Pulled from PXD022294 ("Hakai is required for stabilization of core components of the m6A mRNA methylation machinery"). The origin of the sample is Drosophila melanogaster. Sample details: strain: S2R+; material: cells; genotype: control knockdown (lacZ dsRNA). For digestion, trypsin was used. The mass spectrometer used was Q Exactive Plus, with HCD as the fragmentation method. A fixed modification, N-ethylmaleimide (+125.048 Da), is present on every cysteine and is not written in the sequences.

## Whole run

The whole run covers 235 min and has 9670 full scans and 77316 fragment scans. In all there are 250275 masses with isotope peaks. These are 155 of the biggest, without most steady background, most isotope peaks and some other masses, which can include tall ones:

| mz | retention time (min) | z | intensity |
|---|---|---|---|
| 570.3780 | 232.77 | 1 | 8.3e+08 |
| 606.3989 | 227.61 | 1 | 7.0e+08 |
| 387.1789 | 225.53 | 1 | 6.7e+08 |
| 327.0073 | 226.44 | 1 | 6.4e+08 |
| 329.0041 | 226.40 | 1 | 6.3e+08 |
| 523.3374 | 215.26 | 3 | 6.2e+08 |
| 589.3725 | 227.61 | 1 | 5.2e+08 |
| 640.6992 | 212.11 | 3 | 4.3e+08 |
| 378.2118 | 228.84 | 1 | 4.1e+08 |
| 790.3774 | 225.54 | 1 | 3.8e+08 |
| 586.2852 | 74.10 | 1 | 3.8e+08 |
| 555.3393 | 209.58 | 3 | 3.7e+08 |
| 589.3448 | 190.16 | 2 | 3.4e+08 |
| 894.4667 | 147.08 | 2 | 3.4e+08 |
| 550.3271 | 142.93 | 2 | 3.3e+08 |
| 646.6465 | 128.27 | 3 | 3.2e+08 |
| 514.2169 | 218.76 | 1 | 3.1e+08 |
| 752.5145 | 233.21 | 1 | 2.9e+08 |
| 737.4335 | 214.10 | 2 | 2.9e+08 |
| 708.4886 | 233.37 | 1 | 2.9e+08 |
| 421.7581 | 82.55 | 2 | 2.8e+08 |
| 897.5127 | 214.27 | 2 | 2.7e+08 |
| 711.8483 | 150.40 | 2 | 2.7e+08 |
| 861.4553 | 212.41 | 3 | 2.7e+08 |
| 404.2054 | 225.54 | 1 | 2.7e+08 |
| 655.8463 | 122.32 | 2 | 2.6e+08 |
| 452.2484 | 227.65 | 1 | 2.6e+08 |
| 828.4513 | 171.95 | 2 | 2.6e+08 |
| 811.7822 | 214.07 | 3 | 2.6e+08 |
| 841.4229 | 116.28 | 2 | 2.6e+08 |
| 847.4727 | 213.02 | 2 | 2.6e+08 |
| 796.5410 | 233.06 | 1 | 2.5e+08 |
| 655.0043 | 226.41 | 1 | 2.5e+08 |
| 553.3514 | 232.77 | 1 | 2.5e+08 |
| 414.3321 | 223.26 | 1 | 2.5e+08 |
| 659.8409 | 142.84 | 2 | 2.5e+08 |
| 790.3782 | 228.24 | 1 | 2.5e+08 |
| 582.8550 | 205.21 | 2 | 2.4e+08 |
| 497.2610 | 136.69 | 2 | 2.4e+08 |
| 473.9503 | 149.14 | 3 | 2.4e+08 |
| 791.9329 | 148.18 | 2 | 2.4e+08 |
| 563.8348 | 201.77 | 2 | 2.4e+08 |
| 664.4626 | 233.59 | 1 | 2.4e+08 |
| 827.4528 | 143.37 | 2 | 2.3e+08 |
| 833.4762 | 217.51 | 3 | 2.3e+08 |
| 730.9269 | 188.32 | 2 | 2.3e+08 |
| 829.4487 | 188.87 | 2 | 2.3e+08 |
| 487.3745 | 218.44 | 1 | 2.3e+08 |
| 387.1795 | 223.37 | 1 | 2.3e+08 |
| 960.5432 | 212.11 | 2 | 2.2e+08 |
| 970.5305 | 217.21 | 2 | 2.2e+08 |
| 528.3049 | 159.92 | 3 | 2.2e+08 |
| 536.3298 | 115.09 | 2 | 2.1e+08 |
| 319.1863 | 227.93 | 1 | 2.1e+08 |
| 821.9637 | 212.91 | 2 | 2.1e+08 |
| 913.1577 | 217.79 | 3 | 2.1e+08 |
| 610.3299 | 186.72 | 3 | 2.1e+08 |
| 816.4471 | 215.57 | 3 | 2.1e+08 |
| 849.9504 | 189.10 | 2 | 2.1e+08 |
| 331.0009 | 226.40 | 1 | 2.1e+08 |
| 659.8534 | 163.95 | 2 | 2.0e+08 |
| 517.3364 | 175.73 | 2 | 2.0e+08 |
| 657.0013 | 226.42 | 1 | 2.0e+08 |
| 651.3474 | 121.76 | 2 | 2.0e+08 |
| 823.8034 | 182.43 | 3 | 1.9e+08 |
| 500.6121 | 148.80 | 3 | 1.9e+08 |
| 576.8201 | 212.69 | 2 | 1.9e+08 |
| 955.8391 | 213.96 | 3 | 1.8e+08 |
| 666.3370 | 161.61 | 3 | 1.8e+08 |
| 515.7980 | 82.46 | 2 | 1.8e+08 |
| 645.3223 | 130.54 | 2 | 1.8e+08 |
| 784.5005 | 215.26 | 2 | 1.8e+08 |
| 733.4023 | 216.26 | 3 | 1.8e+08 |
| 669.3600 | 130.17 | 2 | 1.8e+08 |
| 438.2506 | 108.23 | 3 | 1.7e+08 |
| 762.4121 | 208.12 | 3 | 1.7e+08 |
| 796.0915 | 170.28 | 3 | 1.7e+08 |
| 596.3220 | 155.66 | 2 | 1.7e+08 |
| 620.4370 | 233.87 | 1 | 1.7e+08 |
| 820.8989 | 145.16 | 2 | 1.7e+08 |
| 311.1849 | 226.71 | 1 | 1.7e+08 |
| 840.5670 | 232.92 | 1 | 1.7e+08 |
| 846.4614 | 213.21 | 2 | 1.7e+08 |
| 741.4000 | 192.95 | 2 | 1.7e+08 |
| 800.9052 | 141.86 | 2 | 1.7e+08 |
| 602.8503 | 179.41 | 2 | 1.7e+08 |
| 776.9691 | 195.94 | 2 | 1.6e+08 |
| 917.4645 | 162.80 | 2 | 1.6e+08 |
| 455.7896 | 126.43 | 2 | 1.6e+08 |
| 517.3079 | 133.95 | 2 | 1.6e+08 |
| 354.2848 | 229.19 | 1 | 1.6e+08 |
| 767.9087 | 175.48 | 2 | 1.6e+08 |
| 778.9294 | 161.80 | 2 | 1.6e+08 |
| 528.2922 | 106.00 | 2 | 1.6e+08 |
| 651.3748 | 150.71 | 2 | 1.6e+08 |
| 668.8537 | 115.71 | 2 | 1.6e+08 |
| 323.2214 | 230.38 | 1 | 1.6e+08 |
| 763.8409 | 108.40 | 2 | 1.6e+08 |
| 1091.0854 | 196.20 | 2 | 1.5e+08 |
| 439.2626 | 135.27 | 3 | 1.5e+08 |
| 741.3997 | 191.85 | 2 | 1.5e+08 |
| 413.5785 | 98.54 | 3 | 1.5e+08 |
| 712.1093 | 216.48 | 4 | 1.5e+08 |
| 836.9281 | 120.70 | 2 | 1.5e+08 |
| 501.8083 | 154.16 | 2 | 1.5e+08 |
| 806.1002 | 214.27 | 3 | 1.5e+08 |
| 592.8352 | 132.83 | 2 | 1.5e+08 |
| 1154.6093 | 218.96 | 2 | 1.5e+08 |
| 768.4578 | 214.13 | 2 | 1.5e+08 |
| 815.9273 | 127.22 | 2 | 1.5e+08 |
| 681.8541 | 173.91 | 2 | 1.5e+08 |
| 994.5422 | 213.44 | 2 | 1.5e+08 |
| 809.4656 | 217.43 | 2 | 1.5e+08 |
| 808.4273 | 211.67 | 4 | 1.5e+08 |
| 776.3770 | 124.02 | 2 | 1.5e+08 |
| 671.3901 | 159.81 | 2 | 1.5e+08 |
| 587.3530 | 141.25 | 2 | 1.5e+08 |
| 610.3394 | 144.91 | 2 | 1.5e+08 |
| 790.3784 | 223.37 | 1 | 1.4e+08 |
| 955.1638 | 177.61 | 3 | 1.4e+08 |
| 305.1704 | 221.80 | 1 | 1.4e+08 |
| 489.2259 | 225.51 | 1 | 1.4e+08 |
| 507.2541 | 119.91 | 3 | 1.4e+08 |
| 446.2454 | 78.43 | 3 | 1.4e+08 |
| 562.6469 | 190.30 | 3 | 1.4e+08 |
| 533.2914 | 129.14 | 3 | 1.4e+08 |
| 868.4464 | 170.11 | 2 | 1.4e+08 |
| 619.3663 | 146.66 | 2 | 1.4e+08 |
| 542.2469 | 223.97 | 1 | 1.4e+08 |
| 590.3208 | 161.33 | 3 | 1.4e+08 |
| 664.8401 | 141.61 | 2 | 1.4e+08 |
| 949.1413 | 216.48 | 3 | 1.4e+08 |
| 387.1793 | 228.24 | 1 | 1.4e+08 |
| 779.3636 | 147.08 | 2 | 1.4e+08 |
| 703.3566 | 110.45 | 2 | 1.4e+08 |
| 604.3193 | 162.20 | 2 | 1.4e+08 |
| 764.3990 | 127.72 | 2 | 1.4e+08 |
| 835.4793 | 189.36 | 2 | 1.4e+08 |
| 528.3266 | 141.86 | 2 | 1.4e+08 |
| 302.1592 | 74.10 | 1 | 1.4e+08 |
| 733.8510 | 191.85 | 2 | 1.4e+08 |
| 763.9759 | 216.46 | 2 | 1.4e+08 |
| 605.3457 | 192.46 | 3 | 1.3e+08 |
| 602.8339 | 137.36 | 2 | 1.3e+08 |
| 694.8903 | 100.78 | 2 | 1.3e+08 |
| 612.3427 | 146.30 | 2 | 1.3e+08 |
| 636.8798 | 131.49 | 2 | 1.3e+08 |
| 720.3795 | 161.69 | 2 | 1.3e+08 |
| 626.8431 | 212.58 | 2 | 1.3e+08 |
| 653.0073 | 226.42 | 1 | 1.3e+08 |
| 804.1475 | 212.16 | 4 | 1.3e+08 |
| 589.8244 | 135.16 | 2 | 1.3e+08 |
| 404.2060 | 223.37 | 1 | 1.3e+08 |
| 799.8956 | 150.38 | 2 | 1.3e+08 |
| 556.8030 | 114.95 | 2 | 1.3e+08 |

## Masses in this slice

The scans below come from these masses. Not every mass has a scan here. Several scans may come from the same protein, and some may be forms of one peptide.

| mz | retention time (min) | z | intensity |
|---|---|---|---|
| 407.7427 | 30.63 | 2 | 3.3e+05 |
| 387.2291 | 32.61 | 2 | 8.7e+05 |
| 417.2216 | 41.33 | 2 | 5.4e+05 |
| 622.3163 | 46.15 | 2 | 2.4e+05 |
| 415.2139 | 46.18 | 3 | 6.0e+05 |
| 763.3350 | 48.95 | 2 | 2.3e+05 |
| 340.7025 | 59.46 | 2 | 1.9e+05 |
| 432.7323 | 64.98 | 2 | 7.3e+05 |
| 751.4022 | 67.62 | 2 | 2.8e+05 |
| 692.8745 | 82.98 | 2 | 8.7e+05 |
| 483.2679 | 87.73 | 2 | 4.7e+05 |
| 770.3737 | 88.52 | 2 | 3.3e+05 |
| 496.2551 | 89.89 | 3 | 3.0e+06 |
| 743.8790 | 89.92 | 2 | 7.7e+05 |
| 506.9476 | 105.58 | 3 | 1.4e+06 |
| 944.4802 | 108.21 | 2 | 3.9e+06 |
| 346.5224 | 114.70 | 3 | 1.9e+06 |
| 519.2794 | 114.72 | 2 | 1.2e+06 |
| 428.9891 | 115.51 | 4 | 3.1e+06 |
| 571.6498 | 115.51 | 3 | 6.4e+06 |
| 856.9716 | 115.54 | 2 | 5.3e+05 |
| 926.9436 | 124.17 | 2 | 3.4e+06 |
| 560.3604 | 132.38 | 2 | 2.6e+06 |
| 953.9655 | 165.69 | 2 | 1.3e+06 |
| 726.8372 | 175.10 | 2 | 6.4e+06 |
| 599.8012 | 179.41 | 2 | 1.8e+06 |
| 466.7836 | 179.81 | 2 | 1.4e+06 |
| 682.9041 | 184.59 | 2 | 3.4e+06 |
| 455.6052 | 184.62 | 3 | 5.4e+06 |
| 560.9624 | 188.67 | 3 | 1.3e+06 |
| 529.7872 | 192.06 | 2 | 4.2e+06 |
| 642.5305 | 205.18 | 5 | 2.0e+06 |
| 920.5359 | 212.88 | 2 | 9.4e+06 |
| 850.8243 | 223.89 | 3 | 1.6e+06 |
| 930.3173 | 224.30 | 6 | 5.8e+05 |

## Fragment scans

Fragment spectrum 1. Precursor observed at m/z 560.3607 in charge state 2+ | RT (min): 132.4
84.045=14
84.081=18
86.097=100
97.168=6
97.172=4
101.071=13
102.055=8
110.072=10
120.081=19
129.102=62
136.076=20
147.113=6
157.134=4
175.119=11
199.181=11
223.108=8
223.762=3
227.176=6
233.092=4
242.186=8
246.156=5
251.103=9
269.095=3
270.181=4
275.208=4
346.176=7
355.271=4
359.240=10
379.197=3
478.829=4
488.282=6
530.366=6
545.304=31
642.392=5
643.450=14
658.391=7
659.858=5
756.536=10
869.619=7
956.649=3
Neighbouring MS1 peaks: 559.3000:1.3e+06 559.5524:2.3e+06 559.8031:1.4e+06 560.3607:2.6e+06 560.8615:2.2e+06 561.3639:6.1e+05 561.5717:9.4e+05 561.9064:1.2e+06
Match: YSLLLAAIKK, probability 0.99
Peak annotations: y(1) +K at 147.113, y(2) +K at 275.208, y(5) +AAI at 530.366, y(6) +L at 643.450, y(7) +L at 756.536, y(8) +L at 869.619, y(9) +S at 956.649, y(9)^2 at 478.829, b(2) +YS at 251.103, y(1)-H2O at 129.102, b(2)-H2O at 233.092, b(3)-H2O at 346.176, a(2) at 223.108, int LL-CO at 199.181, int LL at 227.176, int IK at 242.186, imm(K-NH3) at 84.081, imm(L/I) at 86.097, imm(Y) at 136.076

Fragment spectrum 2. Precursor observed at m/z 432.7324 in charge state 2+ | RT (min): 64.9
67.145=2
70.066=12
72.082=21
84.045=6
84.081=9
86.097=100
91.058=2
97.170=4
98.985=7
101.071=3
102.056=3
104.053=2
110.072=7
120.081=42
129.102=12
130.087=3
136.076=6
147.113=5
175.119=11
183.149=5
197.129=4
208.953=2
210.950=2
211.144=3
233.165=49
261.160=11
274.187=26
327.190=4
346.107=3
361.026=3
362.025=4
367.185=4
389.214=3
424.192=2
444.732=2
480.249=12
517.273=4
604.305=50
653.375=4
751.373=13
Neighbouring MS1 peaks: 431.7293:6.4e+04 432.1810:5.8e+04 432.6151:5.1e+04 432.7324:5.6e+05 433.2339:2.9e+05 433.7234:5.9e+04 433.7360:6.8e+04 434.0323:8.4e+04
Match: LFSQDVR, probability 0.99
Peak annotations: y(1) +R at 175.119, y(2) +V at 274.187, y(3) +D at 389.214, y(4) +Q at 517.273, y(5) +S at 604.305, y(6) +F at 751.373, b(2) +LF at 261.160, y(6)-H2O^2 at 367.185, a(2) at 233.165, imm(V) at 72.082, imm(Q-NH3) at 84.045, imm(L/I) at 86.097, imm(Q) at 101.071, imm(F) at 120.081

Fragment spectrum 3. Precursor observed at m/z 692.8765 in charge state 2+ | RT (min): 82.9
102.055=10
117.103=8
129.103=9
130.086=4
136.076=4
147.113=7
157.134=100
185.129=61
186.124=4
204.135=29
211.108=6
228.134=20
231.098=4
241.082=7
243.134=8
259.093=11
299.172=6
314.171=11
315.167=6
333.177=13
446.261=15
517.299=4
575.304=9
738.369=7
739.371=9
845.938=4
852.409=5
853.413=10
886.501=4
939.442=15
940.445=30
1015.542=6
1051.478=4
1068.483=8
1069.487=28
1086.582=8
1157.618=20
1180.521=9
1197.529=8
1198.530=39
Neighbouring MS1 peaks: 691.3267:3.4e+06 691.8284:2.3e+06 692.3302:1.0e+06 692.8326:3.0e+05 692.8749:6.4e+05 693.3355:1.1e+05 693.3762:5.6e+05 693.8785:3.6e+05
Match: VQAAEQLQLEQK, probability 0.99
Peak annotations: y(1) +K at 147.113, y(4) +LEQ at 517.299, y(7) +QLQ at 886.501, y(8) +E at 1015.542, y(9) +A at 1086.582, y(10) +A at 1157.618, b(2) +VQ at 228.134, b(3) +A at 299.172, y(1)-H2O at 129.103, y(1)-NH3 at 130.086, b(2)-NH3 at 211.108, imm(E) at 102.055
Likely co-fragmented peptide: ALEESNYELEGK, 2+, precursor 691.33. Ions: b(2) at 185.129, y(2) at 204.135, b(3) at 314.171, y(3) at 333.177, y(4) at 446.261, y(5) at 575.304, y(6) at 738.369, y(7) at 852.409, y(8) at 939.442, y(9) at 1068.483, y(10) at 1197.529

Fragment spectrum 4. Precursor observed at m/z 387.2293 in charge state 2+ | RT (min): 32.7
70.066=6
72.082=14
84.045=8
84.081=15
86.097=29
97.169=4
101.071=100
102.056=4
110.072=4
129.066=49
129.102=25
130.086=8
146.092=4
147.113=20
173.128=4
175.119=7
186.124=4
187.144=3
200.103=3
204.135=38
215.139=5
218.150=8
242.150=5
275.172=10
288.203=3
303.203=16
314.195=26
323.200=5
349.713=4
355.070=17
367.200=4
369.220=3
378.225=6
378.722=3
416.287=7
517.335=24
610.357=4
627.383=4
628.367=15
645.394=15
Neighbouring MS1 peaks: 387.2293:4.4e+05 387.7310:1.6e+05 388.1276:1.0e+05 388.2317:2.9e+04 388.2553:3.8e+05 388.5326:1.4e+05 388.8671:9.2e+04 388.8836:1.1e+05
Match: QQVSLAK, probability 0.55
Peak annotations: y(1) +K at 147.113, y(2) +A at 218.150, y(5) +VSL at 517.335, y(6) +Q at 645.394, y(6)^2 at 323.200, y(1)-H2O at 129.102, y(1)-NH3 at 130.086, y(6)-H2O at 627.383, y(6)-NH3 at 628.367, y(6)-H2O^2 at 314.195, a(1) at 101.071, precursor-H2O^2 at 378.225, imm(V) at 72.082, imm(Q-NH3) at 84.045, imm(K-NH3) at 84.081, imm(L/I) at 86.097

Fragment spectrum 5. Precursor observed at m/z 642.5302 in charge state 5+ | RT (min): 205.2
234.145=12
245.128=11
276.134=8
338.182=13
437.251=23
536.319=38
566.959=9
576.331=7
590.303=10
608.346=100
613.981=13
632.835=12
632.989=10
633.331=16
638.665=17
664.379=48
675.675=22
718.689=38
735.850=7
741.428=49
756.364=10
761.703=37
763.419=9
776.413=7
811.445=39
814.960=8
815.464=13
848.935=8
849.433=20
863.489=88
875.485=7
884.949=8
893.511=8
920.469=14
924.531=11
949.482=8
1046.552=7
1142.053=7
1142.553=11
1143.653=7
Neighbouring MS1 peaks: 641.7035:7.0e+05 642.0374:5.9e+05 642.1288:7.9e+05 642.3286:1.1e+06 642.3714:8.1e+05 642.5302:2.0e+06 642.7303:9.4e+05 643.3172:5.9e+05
Match: unknown

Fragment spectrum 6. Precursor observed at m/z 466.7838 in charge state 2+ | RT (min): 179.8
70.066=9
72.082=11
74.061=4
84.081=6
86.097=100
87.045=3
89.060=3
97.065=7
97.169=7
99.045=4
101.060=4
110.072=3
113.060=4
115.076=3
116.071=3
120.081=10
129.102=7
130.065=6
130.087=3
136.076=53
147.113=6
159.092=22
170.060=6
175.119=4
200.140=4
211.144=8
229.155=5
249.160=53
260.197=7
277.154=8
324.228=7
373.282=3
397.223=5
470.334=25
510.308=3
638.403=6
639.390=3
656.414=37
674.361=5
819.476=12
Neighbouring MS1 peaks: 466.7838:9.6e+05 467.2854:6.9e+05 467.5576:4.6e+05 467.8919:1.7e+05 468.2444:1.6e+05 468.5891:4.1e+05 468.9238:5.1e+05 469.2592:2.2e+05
Match: LYWPLLK, probability 0.99
Peak annotations: y(1) +K at 147.113, y(2) +L at 260.197, y(3) +L at 373.282, y(4) +P at 470.334, y(5) +W at 656.414, y(6) +Y at 819.476, b(2) +LY at 277.154, y(1)-H2O at 129.102, y(1)-NH3 at 130.087, y(5)-NH3 at 639.390, a(2) at 249.160, int PL at 211.144, int PLL at 324.228, int WPL at 397.223, int WPLL at 510.308, imm(P) at 70.066, imm(K-NH3) at 84.081, imm(L/I) at 86.097, imm(Y) at 136.076, imm(W) at 159.092

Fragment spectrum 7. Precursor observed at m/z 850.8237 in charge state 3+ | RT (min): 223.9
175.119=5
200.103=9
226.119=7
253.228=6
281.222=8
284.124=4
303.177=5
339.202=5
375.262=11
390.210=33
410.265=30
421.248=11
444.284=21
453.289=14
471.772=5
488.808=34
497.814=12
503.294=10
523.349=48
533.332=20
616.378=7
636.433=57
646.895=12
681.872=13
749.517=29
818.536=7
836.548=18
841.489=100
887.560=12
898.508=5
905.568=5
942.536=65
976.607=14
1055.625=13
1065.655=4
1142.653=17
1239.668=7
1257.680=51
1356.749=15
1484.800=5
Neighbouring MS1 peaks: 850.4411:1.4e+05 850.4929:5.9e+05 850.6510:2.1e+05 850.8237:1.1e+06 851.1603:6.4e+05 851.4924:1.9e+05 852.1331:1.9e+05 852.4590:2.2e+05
Match: unidentified

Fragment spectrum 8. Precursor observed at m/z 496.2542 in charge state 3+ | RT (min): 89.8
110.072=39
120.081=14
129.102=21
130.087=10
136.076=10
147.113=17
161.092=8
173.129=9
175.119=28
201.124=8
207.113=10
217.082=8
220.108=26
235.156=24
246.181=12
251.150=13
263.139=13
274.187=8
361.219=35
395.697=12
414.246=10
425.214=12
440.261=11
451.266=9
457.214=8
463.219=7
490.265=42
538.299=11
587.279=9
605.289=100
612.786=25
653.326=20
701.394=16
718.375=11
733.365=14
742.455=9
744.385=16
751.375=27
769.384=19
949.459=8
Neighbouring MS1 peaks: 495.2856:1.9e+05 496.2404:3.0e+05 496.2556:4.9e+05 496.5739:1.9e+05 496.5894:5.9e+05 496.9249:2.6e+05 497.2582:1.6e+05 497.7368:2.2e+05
Match: TSVHLGSSLDESVR, probability 0.99
Peak annotations: y(1) +R at 175.119, y(2) +V at 274.187, y(3) +S at 361.219, y(4) +E at 490.265, y(5) +D at 605.289, y(6) +L at 718.375, y(9) +GSS at 949.459, b(4) at 425.214, b(5) +L at 538.299, b(8) +GSS at 769.384, y(5)-H2O at 587.279, b(8)-H2O at 751.375, a(2) at 161.092, int SL-CO at 173.129, int SL at 201.124, int ES at 217.082, int HL at 251.150, imm(H) at 110.072

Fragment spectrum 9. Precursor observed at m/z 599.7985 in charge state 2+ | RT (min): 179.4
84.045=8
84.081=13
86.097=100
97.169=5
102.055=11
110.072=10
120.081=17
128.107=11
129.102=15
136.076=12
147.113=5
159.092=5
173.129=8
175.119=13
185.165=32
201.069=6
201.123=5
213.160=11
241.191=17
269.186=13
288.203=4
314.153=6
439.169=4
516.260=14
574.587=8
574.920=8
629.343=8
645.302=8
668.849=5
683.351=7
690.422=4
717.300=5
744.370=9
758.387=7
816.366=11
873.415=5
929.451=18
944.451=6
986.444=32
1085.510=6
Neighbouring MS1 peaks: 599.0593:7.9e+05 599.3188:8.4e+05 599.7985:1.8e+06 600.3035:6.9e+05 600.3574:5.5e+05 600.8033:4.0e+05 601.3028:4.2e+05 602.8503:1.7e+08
Match: IVCLELCR, probability 0.90
Peak annotations: y(1) +R at 175.119, y(3) +LC at 516.260, y(4) +E at 645.302, y(5) +L at 758.387, y(6) +C at 986.444, y(7) +V at 1085.510, b(2) +IV at 213.160, y(4)-H2O^2 at 314.153, a(2) at 185.165, imm(E-H2O) at 84.045, imm(L/I) at 86.097, imm(E) at 102.055

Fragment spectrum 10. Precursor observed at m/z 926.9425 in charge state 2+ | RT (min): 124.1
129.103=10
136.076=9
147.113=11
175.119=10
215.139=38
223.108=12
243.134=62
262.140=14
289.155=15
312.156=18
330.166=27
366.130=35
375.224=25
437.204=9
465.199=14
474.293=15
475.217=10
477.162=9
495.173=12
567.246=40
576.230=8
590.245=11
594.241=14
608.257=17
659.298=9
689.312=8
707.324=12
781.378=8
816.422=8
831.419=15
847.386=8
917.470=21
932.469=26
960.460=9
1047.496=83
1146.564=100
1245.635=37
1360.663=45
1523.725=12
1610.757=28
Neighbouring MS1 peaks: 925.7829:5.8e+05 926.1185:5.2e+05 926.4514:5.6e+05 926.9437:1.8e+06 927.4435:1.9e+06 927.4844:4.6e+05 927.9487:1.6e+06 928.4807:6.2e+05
Match: IESYDVVDTNNEVLDK, probability 0.99
Peak annotations: y(1) +K at 147.113, y(2) +D at 262.140, y(3) +L at 375.224, y(4) +V at 474.293, y(7) +NNE at 831.419, y(8) +T at 932.469, y(9) +D at 1047.496, y(10) +V at 1146.564, y(11) +V at 1245.635, y(12) +D at 1360.663, y(13) +Y at 1523.725, y(14) +S at 1610.757, b(2) +IE at 243.134, b(3) +S at 330.166, b(5) +YD at 608.257, b(6) +V at 707.324, y(1)-H2O at 129.103, b(3)-H2O at 312.156, b(4)-H2O at 475.217, b(5)-H2O at 590.245, b(6)-H2O at 689.312, a(2) at 215.139, int SYD at 366.130, int SYDV at 465.199, int ESYD at 495.173, imm(Y) at 136.076

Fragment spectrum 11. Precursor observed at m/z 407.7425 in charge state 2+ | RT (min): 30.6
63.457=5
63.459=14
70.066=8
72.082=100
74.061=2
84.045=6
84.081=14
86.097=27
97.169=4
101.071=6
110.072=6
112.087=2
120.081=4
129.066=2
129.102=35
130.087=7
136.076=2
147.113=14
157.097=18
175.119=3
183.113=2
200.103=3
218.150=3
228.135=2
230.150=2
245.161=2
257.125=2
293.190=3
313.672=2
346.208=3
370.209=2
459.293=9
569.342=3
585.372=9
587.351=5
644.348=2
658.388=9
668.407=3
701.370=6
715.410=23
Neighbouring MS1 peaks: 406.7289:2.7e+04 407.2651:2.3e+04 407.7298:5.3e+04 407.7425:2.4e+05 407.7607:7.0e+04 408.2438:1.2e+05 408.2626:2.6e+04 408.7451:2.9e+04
Match: VGAQLQAK, probability 0.99
Peak annotations: y(1) +K at 147.113, y(2) +A at 218.150, y(3) +Q at 346.208, y(4) +L at 459.293, y(4)^2 at 230.150, y(5) +Q at 587.351, y(6) +A at 658.388, y(7) +G at 715.410, b(2) +VG at 157.097, b(3) +A at 228.135, y(1)-NH3 at 130.087, a(2) at 129.102, int GA at 129.066, int AQ at 200.103, int GAQ at 257.125, int QLQ at 370.209, imm(V) at 72.082, imm(Q-NH3) at 84.045, imm(K-NH3) at 84.081, imm(L/I) at 86.097, imm(Q) at 101.071

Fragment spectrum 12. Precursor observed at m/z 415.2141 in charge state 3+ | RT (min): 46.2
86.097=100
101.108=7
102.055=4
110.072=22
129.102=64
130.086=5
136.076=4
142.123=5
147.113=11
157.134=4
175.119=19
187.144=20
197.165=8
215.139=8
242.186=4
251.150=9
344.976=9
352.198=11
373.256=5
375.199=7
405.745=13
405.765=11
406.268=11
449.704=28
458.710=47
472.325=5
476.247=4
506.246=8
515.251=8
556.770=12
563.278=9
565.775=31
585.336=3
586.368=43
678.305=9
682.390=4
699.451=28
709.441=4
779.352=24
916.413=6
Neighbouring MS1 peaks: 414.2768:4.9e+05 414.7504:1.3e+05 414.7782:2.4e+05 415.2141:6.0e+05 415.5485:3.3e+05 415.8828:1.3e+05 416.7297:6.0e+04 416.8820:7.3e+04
Match: ITLHTDSTAER, probability 0.99
Peak annotations: y(1) +R at 175.119, y(3) +AE at 375.199, y(4) +T at 476.247, y(5) +S at 563.278, y(6) +D at 678.305, y(7) +T at 779.352, y(8) +H at 916.413, y(8)^2 at 458.710, y(9)^2 +L at 515.251, y(10)^2 +T at 565.775, b(2) +IT at 215.139, y(8)-H2O^2 at 449.704, y(9)-H2O^2 at 506.246, y(10)-H2O^2 at 556.770, a(2) at 187.144, int LH at 251.150, int TLH at 352.198, imm(L/I) at 86.097, imm(E) at 102.055, imm(H) at 110.072
Likely co-fragmented peptide: KINVVVR, 2+, precursor 414.28. Ions: b(2) at 242.186, y(3) at 373.256, y(4) at 472.325, y(5) at 586.368, y(6) at 699.451

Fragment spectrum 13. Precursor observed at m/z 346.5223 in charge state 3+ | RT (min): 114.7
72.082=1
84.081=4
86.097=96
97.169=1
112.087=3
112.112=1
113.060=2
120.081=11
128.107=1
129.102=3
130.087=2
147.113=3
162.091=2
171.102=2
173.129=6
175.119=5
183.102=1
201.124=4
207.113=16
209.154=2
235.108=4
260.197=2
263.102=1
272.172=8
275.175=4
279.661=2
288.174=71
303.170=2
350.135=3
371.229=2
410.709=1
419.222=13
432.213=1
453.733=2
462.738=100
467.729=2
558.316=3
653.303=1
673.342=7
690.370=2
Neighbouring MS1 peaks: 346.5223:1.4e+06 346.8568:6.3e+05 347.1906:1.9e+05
Match: ISFDFRPR, probability 0.99
Peak annotations: y(1) +R at 175.119, y(2) +P at 272.172, y(4)^2 +FR at 288.174, y(5) +D at 690.370, y(6)^2 +F at 419.222, y(7)^2 +S at 462.738, b(2) +IS at 201.124, y(4)-NH3 at 558.316, y(4)-NH3^2 at 279.661, y(5)-NH3 at 673.342, y(6)-NH3^2 at 410.709, y(7)-H2O^2 at 453.733, a(2) at 173.129, int SF-CO at 207.113, int SF at 235.108, int FD at 263.102, int SFD at 350.135, imm(L/I) at 86.097, imm(R-NH3) at 112.087, imm(F) at 120.081

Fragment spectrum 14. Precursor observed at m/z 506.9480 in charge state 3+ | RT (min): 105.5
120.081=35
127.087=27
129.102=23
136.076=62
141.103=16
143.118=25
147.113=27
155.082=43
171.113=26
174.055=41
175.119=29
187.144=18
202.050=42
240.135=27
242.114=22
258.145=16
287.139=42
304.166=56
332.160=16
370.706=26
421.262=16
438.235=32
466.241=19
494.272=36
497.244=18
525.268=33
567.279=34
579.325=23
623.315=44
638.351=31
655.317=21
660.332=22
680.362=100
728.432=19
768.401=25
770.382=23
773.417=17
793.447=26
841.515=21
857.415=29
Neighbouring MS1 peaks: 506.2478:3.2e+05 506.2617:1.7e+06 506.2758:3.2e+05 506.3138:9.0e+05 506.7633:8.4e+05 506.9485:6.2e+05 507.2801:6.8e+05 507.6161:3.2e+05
Match: TERPNGLLIYAGSK, probability 0.90
Peak annotations: y(1) +K at 147.113, y(5) at 525.268, y(6) +I at 638.351, b(6) at 655.317, b(7) +L at 768.401, b(10)^2 +LIY at 579.325, y(1)-H2O at 129.102, b(4)-H2O at 466.241, imm(Y) at 136.076

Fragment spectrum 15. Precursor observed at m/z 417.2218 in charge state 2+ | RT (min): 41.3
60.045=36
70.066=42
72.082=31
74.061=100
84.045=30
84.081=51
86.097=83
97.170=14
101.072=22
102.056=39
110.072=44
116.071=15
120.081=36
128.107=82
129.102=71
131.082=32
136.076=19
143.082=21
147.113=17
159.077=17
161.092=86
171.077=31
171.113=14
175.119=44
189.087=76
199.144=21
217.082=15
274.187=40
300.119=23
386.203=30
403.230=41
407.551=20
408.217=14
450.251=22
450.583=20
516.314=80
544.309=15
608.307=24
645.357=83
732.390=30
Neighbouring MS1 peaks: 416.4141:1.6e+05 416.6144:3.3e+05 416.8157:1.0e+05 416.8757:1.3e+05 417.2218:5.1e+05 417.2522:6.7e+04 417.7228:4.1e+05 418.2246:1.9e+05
Match: STELLDR, probability 0.95
Peak annotations: y(1) +R at 175.119, y(3) +LD at 403.230, y(4) +L at 516.314, y(5) +E at 645.357, b(2) +ST at 189.087, y(3)-NH3 at 386.203, b(2)-H2O at 171.077, b(3)-H2O at 300.119, a(1) at 60.045, a(2) at 161.092, precursor-H2O^2 at 408.217, imm(T) at 74.061, imm(E-H2O) at 84.045, imm(L/I) at 86.097, imm(E) at 102.056

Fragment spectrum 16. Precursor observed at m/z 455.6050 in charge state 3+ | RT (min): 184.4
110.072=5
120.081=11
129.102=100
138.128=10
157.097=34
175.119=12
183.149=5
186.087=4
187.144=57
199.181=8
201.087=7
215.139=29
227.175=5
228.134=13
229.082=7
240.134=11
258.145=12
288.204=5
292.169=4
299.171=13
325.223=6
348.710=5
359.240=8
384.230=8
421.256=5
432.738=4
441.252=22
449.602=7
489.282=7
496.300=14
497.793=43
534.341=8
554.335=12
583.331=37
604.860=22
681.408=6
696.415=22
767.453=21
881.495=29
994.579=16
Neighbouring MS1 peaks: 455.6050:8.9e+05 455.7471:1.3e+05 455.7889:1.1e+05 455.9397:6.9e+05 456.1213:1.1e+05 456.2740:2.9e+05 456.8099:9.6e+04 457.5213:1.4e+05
Match: GVTLLNALSHALR, probability 0.99
Peak annotations: y(1) +R at 175.119, y(2) +L at 288.204, y(3) +A at 359.240, y(4) +H at 496.300, y(5) +S at 583.331, y(5)^2 at 292.169, y(6) +L at 696.415, y(6)^2 at 348.710, y(7) +A at 767.453, y(7)^2 at 384.230, y(8) +N at 881.495, y(8)^2 at 441.252, y(9) +L at 994.579, y(9)^2 at 497.793, y(10)^2 +L at 554.335, y(11)^2 +T at 604.860, b(2) +GV at 157.097, b(3) +T at 258.145, y(8)-NH3^2 at 432.738, y(9)-NH3^2 at 489.282, b(3)-H2O at 240.134, a(2) at 129.102, precursor-H2O^3 at 449.602, int NA at 186.087, int TL-CO at 187.144, int LL-CO at 199.181, int TL at 215.139, int LL at 227.175, int LN at 228.134, int LNA at 299.171, imm(H) at 110.072

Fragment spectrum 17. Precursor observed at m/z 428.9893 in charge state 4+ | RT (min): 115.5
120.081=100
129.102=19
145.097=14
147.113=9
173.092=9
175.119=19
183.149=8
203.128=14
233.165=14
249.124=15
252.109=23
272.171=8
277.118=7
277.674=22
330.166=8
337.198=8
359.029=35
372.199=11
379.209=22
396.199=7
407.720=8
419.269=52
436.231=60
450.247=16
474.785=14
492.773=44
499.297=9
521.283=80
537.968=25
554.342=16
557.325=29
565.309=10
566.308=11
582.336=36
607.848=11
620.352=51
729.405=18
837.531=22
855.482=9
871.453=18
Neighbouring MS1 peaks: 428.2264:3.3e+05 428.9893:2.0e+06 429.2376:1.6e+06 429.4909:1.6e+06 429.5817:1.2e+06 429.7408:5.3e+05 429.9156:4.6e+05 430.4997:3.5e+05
Match: TNRPLFLGGHVAFQR, probability 0.99
Peak annotations: y(1) +R at 175.119, y(3) +FQ at 450.247, y(4) +A at 521.283, y(5) +V at 620.352, y(6)^2 +H at 379.209, y(7)^2 +G at 407.720, y(8) +G at 871.453, y(8)^2 at 436.231, y(9)^2 +L at 492.773, y(10)^2 +F at 566.308, y(14)^3 at 537.968, b(3) +TNR at 372.199, b(5) +PL at 582.336, b(6) +F at 729.405, b(5)-NH3 at 565.309, a(5) at 554.342, int GGH at 252.109, imm(F) at 120.081

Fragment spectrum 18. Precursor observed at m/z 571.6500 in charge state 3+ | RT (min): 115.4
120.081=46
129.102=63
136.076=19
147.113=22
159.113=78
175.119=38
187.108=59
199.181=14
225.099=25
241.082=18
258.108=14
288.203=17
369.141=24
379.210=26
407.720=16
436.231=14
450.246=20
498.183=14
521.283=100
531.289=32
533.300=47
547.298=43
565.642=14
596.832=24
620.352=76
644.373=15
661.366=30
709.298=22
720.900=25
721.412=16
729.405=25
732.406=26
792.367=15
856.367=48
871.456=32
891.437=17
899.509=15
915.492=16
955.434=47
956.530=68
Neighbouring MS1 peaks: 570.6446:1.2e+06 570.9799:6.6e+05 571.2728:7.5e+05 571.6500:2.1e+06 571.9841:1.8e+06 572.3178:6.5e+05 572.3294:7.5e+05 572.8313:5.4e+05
The same neutral mass as scan 17, in a different charge state and at about the same time. Recurring here: that scan's y(1), y(3), y(4), y(5), y(6)^2, y(7)^2, y(8) and y(8)^2.
Match: TNRPLFLGGHVAFQR, probability 0.99
Peak annotations: y(1) +R at 175.119, y(3) +FQ at 450.246, y(4) +A at 521.283, y(5) +V at 620.352, y(6)^2 +H at 379.210, y(7)^2 +G at 407.720, y(8) +G at 871.456, y(8)^2 at 436.231, b(6) at 729.405, b(8) +LG at 899.509, b(9) +G at 956.530, b(10)^2 +H at 547.298, b(11)^2 +V at 596.832, precursor-H2O^3 at 565.642, imm(F) at 120.081

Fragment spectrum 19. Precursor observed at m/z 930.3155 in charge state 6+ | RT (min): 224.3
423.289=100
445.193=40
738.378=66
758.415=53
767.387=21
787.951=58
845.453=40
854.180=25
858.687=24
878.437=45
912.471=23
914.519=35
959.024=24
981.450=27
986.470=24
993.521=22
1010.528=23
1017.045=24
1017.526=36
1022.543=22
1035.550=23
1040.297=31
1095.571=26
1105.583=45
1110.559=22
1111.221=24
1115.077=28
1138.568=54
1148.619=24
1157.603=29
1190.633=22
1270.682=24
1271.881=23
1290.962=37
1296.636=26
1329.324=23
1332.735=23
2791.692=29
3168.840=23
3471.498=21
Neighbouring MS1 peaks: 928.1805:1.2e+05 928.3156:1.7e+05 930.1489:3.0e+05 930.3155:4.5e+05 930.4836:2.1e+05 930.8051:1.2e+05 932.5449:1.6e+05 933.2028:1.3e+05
Match: no peptide assigned

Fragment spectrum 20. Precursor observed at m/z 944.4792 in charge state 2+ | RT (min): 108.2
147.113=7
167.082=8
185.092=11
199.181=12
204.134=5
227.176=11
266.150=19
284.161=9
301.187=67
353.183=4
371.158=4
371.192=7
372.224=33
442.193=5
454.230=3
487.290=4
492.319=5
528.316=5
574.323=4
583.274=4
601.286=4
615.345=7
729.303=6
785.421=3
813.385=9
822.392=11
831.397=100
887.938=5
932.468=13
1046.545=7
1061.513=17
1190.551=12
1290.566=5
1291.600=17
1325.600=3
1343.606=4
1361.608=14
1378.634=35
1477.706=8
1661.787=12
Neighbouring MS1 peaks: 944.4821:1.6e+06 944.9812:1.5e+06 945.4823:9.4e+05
Match: LLPSVSTEETSESGVAPGK, probability 0.99
Peak annotations: y(1) +K at 147.113, y(2) +G at 204.134, y(3) +P at 301.187, y(4) +A at 372.224, y(6) +GV at 528.316, y(7) +S at 615.345, y(10) +TSE at 932.468, y(11) +E at 1061.513, y(12) +E at 1190.551, y(13) +T at 1291.600, y(14) +S at 1378.634, y(15) +V at 1477.706, y(17) +PS at 1661.787, y(17)^2 at 831.397, y(18)^2 +L at 887.938, b(2) +LL at 227.176, y(3)-NH3 at 284.161, y(14)-NH3 at 1361.608, y(17)-H2O^2 at 822.392, b(5)-H2O at 492.319, a(2) at 199.181, int PS-H2O at 167.082, int PS at 185.092, int PSVS at 371.192, int PSVSTE at 601.286

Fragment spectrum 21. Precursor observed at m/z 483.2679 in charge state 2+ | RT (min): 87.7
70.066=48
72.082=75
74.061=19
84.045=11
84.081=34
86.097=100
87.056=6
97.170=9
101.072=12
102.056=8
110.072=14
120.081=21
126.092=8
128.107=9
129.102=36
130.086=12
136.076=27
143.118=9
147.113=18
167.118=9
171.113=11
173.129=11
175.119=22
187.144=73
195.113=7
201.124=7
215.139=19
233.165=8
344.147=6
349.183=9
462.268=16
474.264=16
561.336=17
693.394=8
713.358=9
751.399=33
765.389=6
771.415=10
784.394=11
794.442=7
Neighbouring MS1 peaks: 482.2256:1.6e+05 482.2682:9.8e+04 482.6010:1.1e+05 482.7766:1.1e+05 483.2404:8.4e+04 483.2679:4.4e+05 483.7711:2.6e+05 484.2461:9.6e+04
Match: TLEQYALK, probability 0.90
Peak annotations: y(1) +K at 147.113, y(6) at 751.399, b(2) +TL at 215.139, y(1)-H2O at 129.102, y(1)-NH3 at 130.086, a(1) at 74.061, a(2) at 187.144, precursor-H2O^2 at 474.264, imm(E-H2O) at 84.045, imm(K-NH3) at 84.081, imm(L/I) at 86.097, imm(Q) at 101.072, imm(E) at 102.056, imm(Y) at 136.076

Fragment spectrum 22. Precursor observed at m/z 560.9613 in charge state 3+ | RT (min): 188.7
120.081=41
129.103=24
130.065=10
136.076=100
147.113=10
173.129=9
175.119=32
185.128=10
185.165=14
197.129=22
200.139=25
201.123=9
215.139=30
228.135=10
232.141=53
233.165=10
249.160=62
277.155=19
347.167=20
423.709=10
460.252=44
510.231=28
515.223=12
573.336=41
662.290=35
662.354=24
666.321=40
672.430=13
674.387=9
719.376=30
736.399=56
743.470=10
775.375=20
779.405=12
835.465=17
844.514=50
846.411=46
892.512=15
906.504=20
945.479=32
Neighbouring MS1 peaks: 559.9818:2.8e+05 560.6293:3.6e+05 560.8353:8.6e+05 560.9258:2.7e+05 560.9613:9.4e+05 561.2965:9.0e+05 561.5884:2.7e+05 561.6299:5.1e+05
Match: QRDDFIAVYLLDGR, probability 0.99
Peak annotations: y(1) +R at 175.119, y(2) +G at 232.141, y(3) +D at 347.167, y(4) +L at 460.252, y(5) +L at 573.336, y(6) +Y at 736.399, y(7) +V at 835.465, y(8) +A at 906.504, b(4) at 515.223, b(5) +F at 662.290, b(6) +I at 775.375, b(7) +A at 846.411, b(7)^2 at 423.709, b(8) +V at 945.479, y(6)-NH3 at 719.376, int IA at 185.128, int YL-CO at 249.160, int YL at 277.155, imm(F) at 120.081, imm(Y) at 136.076

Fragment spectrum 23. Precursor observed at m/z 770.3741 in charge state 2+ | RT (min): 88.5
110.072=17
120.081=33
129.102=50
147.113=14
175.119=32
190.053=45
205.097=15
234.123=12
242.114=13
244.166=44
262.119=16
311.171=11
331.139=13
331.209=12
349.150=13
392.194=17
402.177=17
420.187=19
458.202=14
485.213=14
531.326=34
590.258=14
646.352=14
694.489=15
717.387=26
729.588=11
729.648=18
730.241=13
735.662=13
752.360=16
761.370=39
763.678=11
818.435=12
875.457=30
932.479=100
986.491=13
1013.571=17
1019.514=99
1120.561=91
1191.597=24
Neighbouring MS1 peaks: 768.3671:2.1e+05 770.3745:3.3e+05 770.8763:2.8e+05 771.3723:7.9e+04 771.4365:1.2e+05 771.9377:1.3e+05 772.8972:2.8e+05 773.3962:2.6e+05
Match: FGGSATSGGTADSLGVR, probability 0.99
Peak annotations: y(1) +R at 175.119, y(3) +GV at 331.209, y(5) +SL at 531.326, y(6) +D at 646.352, y(7) +A at 717.387, y(8) +T at 818.435, y(9) +G at 875.457, y(10) +G at 932.479, y(11) +S at 1019.514, y(12) +T at 1120.561, y(13) +A at 1191.597, b(2) +FG at 205.097, b(3) +G at 262.119, b(4) +S at 349.150, b(5) +A at 420.187, b(4)-H2O at 331.139, b(5)-H2O at 402.177, b(7)-H2O at 590.258, a(3) at 234.123, a(5) at 392.194, precursor-H2O^2 at 761.370, imm(F) at 120.081

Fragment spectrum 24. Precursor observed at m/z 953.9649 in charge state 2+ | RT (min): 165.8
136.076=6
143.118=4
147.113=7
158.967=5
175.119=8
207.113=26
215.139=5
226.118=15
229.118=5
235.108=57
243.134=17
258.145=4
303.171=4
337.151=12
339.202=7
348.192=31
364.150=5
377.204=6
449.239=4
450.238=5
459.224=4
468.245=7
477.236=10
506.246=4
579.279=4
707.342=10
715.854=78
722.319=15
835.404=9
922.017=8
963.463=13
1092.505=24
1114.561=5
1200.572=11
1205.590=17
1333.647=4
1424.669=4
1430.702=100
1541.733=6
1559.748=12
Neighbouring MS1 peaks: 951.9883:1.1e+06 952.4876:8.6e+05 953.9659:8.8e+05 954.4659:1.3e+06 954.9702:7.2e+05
Match: SFIEPQLEQLSEETEK, probability 0.99
Peak annotations: y(1) +K at 147.113, y(3) +TE at 377.204, y(4) +E at 506.246, y(6) +SE at 722.319, y(7) +L at 835.404, y(8) +Q at 963.463, y(9) +E at 1092.505, y(10) +L at 1205.590, y(11) +Q at 1333.647, y(12) +P at 1430.702, y(12)^2 at 715.854, y(13) +E at 1559.748, b(2) +SF at 235.108, b(3) +I at 348.192, b(4) +E at 477.236, y(2)-H2O at 258.145, y(12)-NH3^2 at 707.342, y(13)-H2O at 1541.733, b(4)-H2O at 459.224, a(2) at 207.113, a(4) at 449.239, int IE-CO at 215.139, int PQ at 226.118, int IE at 243.134, int PQL at 339.202, int IEPQ at 468.245

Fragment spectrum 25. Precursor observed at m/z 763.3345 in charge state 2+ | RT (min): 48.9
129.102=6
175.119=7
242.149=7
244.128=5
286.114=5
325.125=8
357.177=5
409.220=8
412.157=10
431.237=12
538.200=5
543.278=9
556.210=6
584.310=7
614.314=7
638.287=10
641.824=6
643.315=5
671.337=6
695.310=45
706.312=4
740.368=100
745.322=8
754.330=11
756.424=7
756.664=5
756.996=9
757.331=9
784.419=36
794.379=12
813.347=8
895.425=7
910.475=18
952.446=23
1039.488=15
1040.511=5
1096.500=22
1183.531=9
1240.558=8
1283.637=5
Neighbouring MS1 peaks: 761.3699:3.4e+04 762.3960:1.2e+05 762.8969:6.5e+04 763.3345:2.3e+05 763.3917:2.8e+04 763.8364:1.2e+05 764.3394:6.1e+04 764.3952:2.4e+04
Match: GGGGGGSGSGTVGGGDSFR, probability 0.99
Peak annotations: y(1) +R at 175.119, y(3) +SF at 409.220, y(6) +GGD at 638.287, y(7) +G at 695.310, y(8) +V at 794.379, y(9) +T at 895.425, y(10) +G at 952.446, y(11) +S at 1039.488, y(12) +G at 1096.500, y(13) +S at 1183.531, y(14) +G at 1240.558, y(17)^2 +GGG at 706.312, b(5) at 286.114, b(6)-H2O at 325.125, b(7)-H2O at 412.157, b(9)-H2O at 556.210, b(12)-H2O at 813.347, precursor-H2O^2 at 754.330

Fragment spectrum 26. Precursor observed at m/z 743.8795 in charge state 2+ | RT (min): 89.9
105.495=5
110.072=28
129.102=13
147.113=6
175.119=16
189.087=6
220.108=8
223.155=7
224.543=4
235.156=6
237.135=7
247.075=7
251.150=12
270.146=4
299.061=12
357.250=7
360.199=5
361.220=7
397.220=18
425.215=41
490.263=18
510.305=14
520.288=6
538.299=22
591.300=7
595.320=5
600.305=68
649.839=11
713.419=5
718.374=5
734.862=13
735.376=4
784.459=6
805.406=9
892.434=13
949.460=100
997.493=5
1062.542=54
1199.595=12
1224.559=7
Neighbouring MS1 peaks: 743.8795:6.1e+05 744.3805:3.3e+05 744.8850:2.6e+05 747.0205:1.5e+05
Same neutral mass as scan 8, at another charge and at about the same time. Shared peaks include scan 8's b(4), b(5), y(1), y(3), y(4), y(6) and y(9).
Match: TSVHLGSSLDESVR, probability 0.99
Peak annotations: y(1) +R at 175.119, y(3) +SV at 361.220, y(4) +E at 490.263, y(6) +LD at 718.374, y(7) +S at 805.406, y(8) +S at 892.434, y(9) +G at 949.460, y(10) +L at 1062.542, y(11) +H at 1199.595, y(11)^2 at 600.305, y(12)^2 +V at 649.839, b(2) +TS at 189.087, b(4) +VH at 425.215, b(5) +L at 538.299, b(6) +G at 595.320, b(10) at 997.493, y(11)-H2O^2 at 591.300, b(3)-H2O at 270.146, b(5)-H2O at 520.288, a(4) at 397.220, a(5) at 510.305, int HL-CO at 223.155, int VH at 237.135, int HL at 251.150, imm(H) at 110.072

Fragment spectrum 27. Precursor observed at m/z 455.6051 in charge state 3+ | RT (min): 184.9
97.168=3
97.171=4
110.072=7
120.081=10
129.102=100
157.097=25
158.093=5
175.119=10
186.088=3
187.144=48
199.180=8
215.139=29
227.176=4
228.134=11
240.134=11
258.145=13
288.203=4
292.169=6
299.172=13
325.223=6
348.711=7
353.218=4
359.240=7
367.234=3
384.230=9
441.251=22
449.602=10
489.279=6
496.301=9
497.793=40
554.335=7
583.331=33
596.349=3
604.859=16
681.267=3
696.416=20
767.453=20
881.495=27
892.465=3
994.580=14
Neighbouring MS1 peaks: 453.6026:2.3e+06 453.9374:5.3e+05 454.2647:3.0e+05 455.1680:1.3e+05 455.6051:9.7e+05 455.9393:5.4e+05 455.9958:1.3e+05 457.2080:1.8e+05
Same precursor as scan 16 and at about the same time. Shared peaks include scan 16's y(7), y(7)^2, y(8), y(8)^2, y(9), y(9)^2, y(10)^2 and y(11)^2.
Match: GVTLLNALSHALR, probability 0.99
Peak annotations: y(1) +R at 175.119, y(2) +L at 288.203, y(3) +A at 359.240, y(4) +H at 496.301, y(5) +S at 583.331, y(5)^2 at 292.169, y(6) +L at 696.416, y(6)^2 at 348.711, y(7) +A at 767.453, y(7)^2 at 384.230, y(8) +N at 881.495, y(8)^2 at 441.251, y(9) +L at 994.580, y(9)^2 at 497.793, y(10)^2 +L at 554.335, y(11)^2 +T at 604.859, b(2) +GV at 157.097, b(3) +T at 258.145, y(1)-NH3 at 158.093, y(9)-NH3^2 at 489.279, y(11)-NH3^2 at 596.349, b(3)-H2O at 240.134, b(4)-H2O at 353.218, a(2) at 129.102, precursor-H2O^3 at 449.602, int NA at 186.088, int TL-CO at 187.144, int LL-CO at 199.180, int TL at 215.139, int LL at 227.176, int LN at 228.134, int LNA at 299.172, imm(H) at 110.072

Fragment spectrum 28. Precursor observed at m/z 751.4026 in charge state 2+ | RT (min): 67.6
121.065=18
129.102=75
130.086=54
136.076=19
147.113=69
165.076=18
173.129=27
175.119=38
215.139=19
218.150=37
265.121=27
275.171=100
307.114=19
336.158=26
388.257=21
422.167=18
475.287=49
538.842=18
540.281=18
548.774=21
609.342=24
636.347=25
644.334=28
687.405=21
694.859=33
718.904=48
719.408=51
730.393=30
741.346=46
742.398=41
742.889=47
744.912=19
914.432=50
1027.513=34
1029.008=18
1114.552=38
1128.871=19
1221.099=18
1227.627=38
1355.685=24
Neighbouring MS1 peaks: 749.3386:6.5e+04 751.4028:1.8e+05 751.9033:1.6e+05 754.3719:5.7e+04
Match: LTENGRNEISIGAK, probability 0.99
Peak annotations: y(1) +K at 147.113, y(2) +A at 218.150, y(3) +G at 275.171, y(4) +I at 388.257, y(5) +S at 475.287, y(12)^2 at 644.334, y(13)^2 +T at 694.859, b(2) +LT at 215.139, b(8) at 914.432, b(9) +I at 1027.513, b(10) +S at 1114.552, b(11) +I at 1227.627, b(13) +GA at 1355.685, y(1)-H2O at 129.102, y(1)-NH3 at 130.086, b(10)-H2O^2 at 548.774, precursor-H2O^2 at 742.398, precursor-NH3^2 at 742.889

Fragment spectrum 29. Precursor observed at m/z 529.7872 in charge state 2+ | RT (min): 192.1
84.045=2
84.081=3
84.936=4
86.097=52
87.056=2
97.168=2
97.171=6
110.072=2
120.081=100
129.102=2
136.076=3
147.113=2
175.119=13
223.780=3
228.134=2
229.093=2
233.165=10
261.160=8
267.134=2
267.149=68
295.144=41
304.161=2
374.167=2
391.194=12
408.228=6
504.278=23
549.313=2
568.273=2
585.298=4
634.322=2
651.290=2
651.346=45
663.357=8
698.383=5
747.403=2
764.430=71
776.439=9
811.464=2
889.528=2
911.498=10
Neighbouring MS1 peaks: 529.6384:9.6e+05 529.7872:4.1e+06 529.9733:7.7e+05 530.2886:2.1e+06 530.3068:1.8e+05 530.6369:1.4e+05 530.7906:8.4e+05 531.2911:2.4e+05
Match: FFLFLSER, probability 0.99
Peak annotations: y(1) +R at 175.119, y(2) +E at 304.161, y(3) +S at 391.194, y(4) +L at 504.278, y(5) +F at 651.346, y(6) +L at 764.430, y(7) +F at 911.498, b(2) +FF at 295.144, b(3) +L at 408.228, y(3)-NH3 at 374.167, y(5)-NH3 at 634.322, y(6)-NH3 at 747.403, a(2) at 267.149, int FL-CO at 233.165, int FL at 261.160, imm(E-H2O) at 84.045, imm(L/I) at 86.097, imm(F) at 120.081
Likely co-fragmented peptide: NKLDNLLINNLFR, 3+, precursor 529.64. Ions: y(4) at 549.313, b(5) at 585.298, y(5) at 663.357, b(6) at 698.383, y(6) at 776.439, b(7) at 811.464, y(7) at 889.528

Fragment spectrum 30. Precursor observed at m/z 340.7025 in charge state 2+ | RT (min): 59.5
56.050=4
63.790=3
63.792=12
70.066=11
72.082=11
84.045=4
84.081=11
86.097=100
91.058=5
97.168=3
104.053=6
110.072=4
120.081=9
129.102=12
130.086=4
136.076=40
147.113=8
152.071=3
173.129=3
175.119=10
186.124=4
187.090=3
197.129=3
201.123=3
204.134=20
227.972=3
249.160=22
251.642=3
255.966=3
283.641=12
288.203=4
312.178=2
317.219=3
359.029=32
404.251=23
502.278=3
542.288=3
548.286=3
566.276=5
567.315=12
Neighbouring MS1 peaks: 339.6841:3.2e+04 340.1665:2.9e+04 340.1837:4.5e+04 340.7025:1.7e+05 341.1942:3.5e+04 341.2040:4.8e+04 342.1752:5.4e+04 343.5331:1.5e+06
Match: unknown

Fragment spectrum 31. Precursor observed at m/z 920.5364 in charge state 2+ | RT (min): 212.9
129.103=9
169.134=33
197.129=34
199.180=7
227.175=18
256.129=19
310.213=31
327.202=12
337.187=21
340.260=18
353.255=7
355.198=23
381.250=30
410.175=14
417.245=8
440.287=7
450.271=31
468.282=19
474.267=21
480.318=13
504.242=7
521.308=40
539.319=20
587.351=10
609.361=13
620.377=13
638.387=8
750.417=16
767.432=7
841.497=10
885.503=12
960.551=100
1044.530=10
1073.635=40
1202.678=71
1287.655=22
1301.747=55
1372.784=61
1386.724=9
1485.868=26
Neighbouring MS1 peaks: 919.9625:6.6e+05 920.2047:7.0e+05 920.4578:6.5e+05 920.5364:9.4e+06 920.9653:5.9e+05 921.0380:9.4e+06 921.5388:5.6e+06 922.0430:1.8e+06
Match: SAPVLAVELPIYLGGVNK, probability 0.99
Peak annotations: y(4) at 417.245, y(5) +G at 474.267, y(6) +L at 587.351, y(7) +Y at 750.417, y(9) +PI at 960.551, y(10) +L at 1073.635, y(11) +E at 1202.678, y(12) +V at 1301.747, y(13) +A at 1372.784, y(14) +L at 1485.868, y(16)^2 +PV at 841.497, b(3) +SAP at 256.129, b(4) +V at 355.198, b(5) +L at 468.282, b(6) +A at 539.319, b(7) +V at 638.387, b(8) +E at 767.432, y(1)-H2O at 129.103, b(4)-H2O at 337.187, b(5)-H2O at 450.271, b(6)-H2O at 521.308, b(7)-H2O at 620.377, a(4) at 327.202, a(5) at 440.287, int PV-CO at 169.134, int PV at 197.129, int PVL at 310.213, int APVL at 381.250, int PVLAV at 480.318, int PVLAVE at 609.361

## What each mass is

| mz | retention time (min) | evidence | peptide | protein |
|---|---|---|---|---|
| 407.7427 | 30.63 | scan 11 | VGAQLQAK | LanA |
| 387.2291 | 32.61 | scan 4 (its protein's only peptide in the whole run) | QQVSLAK (uncertain) | AT07549p (Q8MTB1), if the peptide is right (rests on one peptide) |
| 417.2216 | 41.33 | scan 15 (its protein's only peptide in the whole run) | STELLDR | G-protein coupled receptors family 3 profile domain-containing protein (A8DY43) (rests on one peptide) |
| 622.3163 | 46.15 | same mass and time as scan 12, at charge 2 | ITLHTDSTAER | Gclm |
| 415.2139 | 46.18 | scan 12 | ITLHTDSTAER | Gclm |
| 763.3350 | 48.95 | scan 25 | GGGGGGSGSGTVGGGDSFR | Uncharacterized protein, isoform E (M9PFQ9) |
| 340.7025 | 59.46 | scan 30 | unknown | - |
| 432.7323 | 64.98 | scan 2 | LFSQDVR | Uncharacterized protein, isoform C (A0A0S0WGR0) |
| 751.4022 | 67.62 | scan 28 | LTENGRNEISIGAK | Gclm |
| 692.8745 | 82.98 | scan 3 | VQAAEQLQLEQK | LD05244p (Q9VZF2) |
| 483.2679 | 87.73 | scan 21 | TLEQYALK | Gclm |
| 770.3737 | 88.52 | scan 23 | FGGSATSGGTADSLGVR | Uncharacterized protein, isoform E (M9PFQ9) |
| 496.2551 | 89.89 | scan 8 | TSVHLGSSLDESVR | a variant or close relative of Uncharacterized protein, isoform E (M9PFQ9) |
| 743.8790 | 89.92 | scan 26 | TSVHLGSSLDESVR | a variant or close relative of Uncharacterized protein, isoform E (M9PFQ9) |
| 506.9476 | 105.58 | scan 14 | TERPNGLLIYAGSK | LanA |
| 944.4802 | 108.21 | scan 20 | LLPSVSTEETSESGVAPGK | Uncharacterized protein, isoform E (M9PFQ9) |
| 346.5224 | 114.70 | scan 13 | ISFDFRPR | LanA |
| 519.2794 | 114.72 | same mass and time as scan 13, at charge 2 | ISFDFRPR | LanA |
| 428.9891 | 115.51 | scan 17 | TNRPLFLGGHVAFQR | LanA |
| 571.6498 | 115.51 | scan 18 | TNRPLFLGGHVAFQR | LanA |
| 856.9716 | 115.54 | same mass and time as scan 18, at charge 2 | TNRPLFLGGHVAFQR | LanA |
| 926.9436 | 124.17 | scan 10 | IESYDVVDTNNEVLDK | Uncharacterized protein, isoform E (M9PFQ9) |
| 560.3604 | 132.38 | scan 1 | YSLLLAAIKK | Uncharacterized protein, isoform E (M9PFQ9) |
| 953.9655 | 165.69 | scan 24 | SFIEPQLEQLSEETEK | Uncharacterized protein, isoform E (M9PFQ9) |
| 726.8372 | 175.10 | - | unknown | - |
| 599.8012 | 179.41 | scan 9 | IVCLELCR | LD05244p (Q9VZF2) |
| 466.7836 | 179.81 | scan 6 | LYWPLLK | Uncharacterized protein, isoform C (A0A0S0WGR0) |
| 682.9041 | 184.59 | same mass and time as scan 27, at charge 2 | GVTLLNALSHALR | Uncharacterized protein, isoform E (M9PFQ9) |
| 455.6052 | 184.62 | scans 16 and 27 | GVTLLNALSHALR | Uncharacterized protein, isoform E (M9PFQ9) |
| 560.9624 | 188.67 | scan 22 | QRDDFIAVYLLDGR | LanA |
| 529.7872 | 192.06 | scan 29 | FFLFLSER | Uncharacterized protein, isoform C (A0A0S0WGR0) |
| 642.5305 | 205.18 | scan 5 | unknown | - |
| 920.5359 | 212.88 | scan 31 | SAPVLAVELPIYLGGVNK | LanA |
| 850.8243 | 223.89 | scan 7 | unknown | - |
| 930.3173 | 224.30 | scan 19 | unknown | - |

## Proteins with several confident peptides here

- Scans 1, 8, 10, 16, 20, 23, 24, 25, 26 and 27: 8 peptides of Uncharacterized protein, isoform E (CG13811, M9PFQ9) or of its close relatives.
- Scans 2, 6 and 29: 3 peptides of Uncharacterized protein, isoform C (anon-WO0118547.268, A0A0S0WGR0). These scans cover residues 144-150, 154-161 and 194-200 of its 255 residues.
- Scans 3 and 9: 2 peptides of LD05244p (cg15011, Q9VZF2). These scans cover residues 480-487 and 763-774 of its 840 residues.
- Scans 11, 13, 14, 17, 18, 22 and 31: 6 peptides of Laminin subunit alpha (LanA, Q00174). These scans cover residues 3381-3408, 3415-3422, 3466-3483, 3559-3566 and 3655-3669 of its 3712 residues.
- Scans 12, 21 and 28: 3 peptides of GCS light chain (Gclm, Q9VCW6). These scans cover residues 39-49, 74-87 and 169-176 of its 285 residues.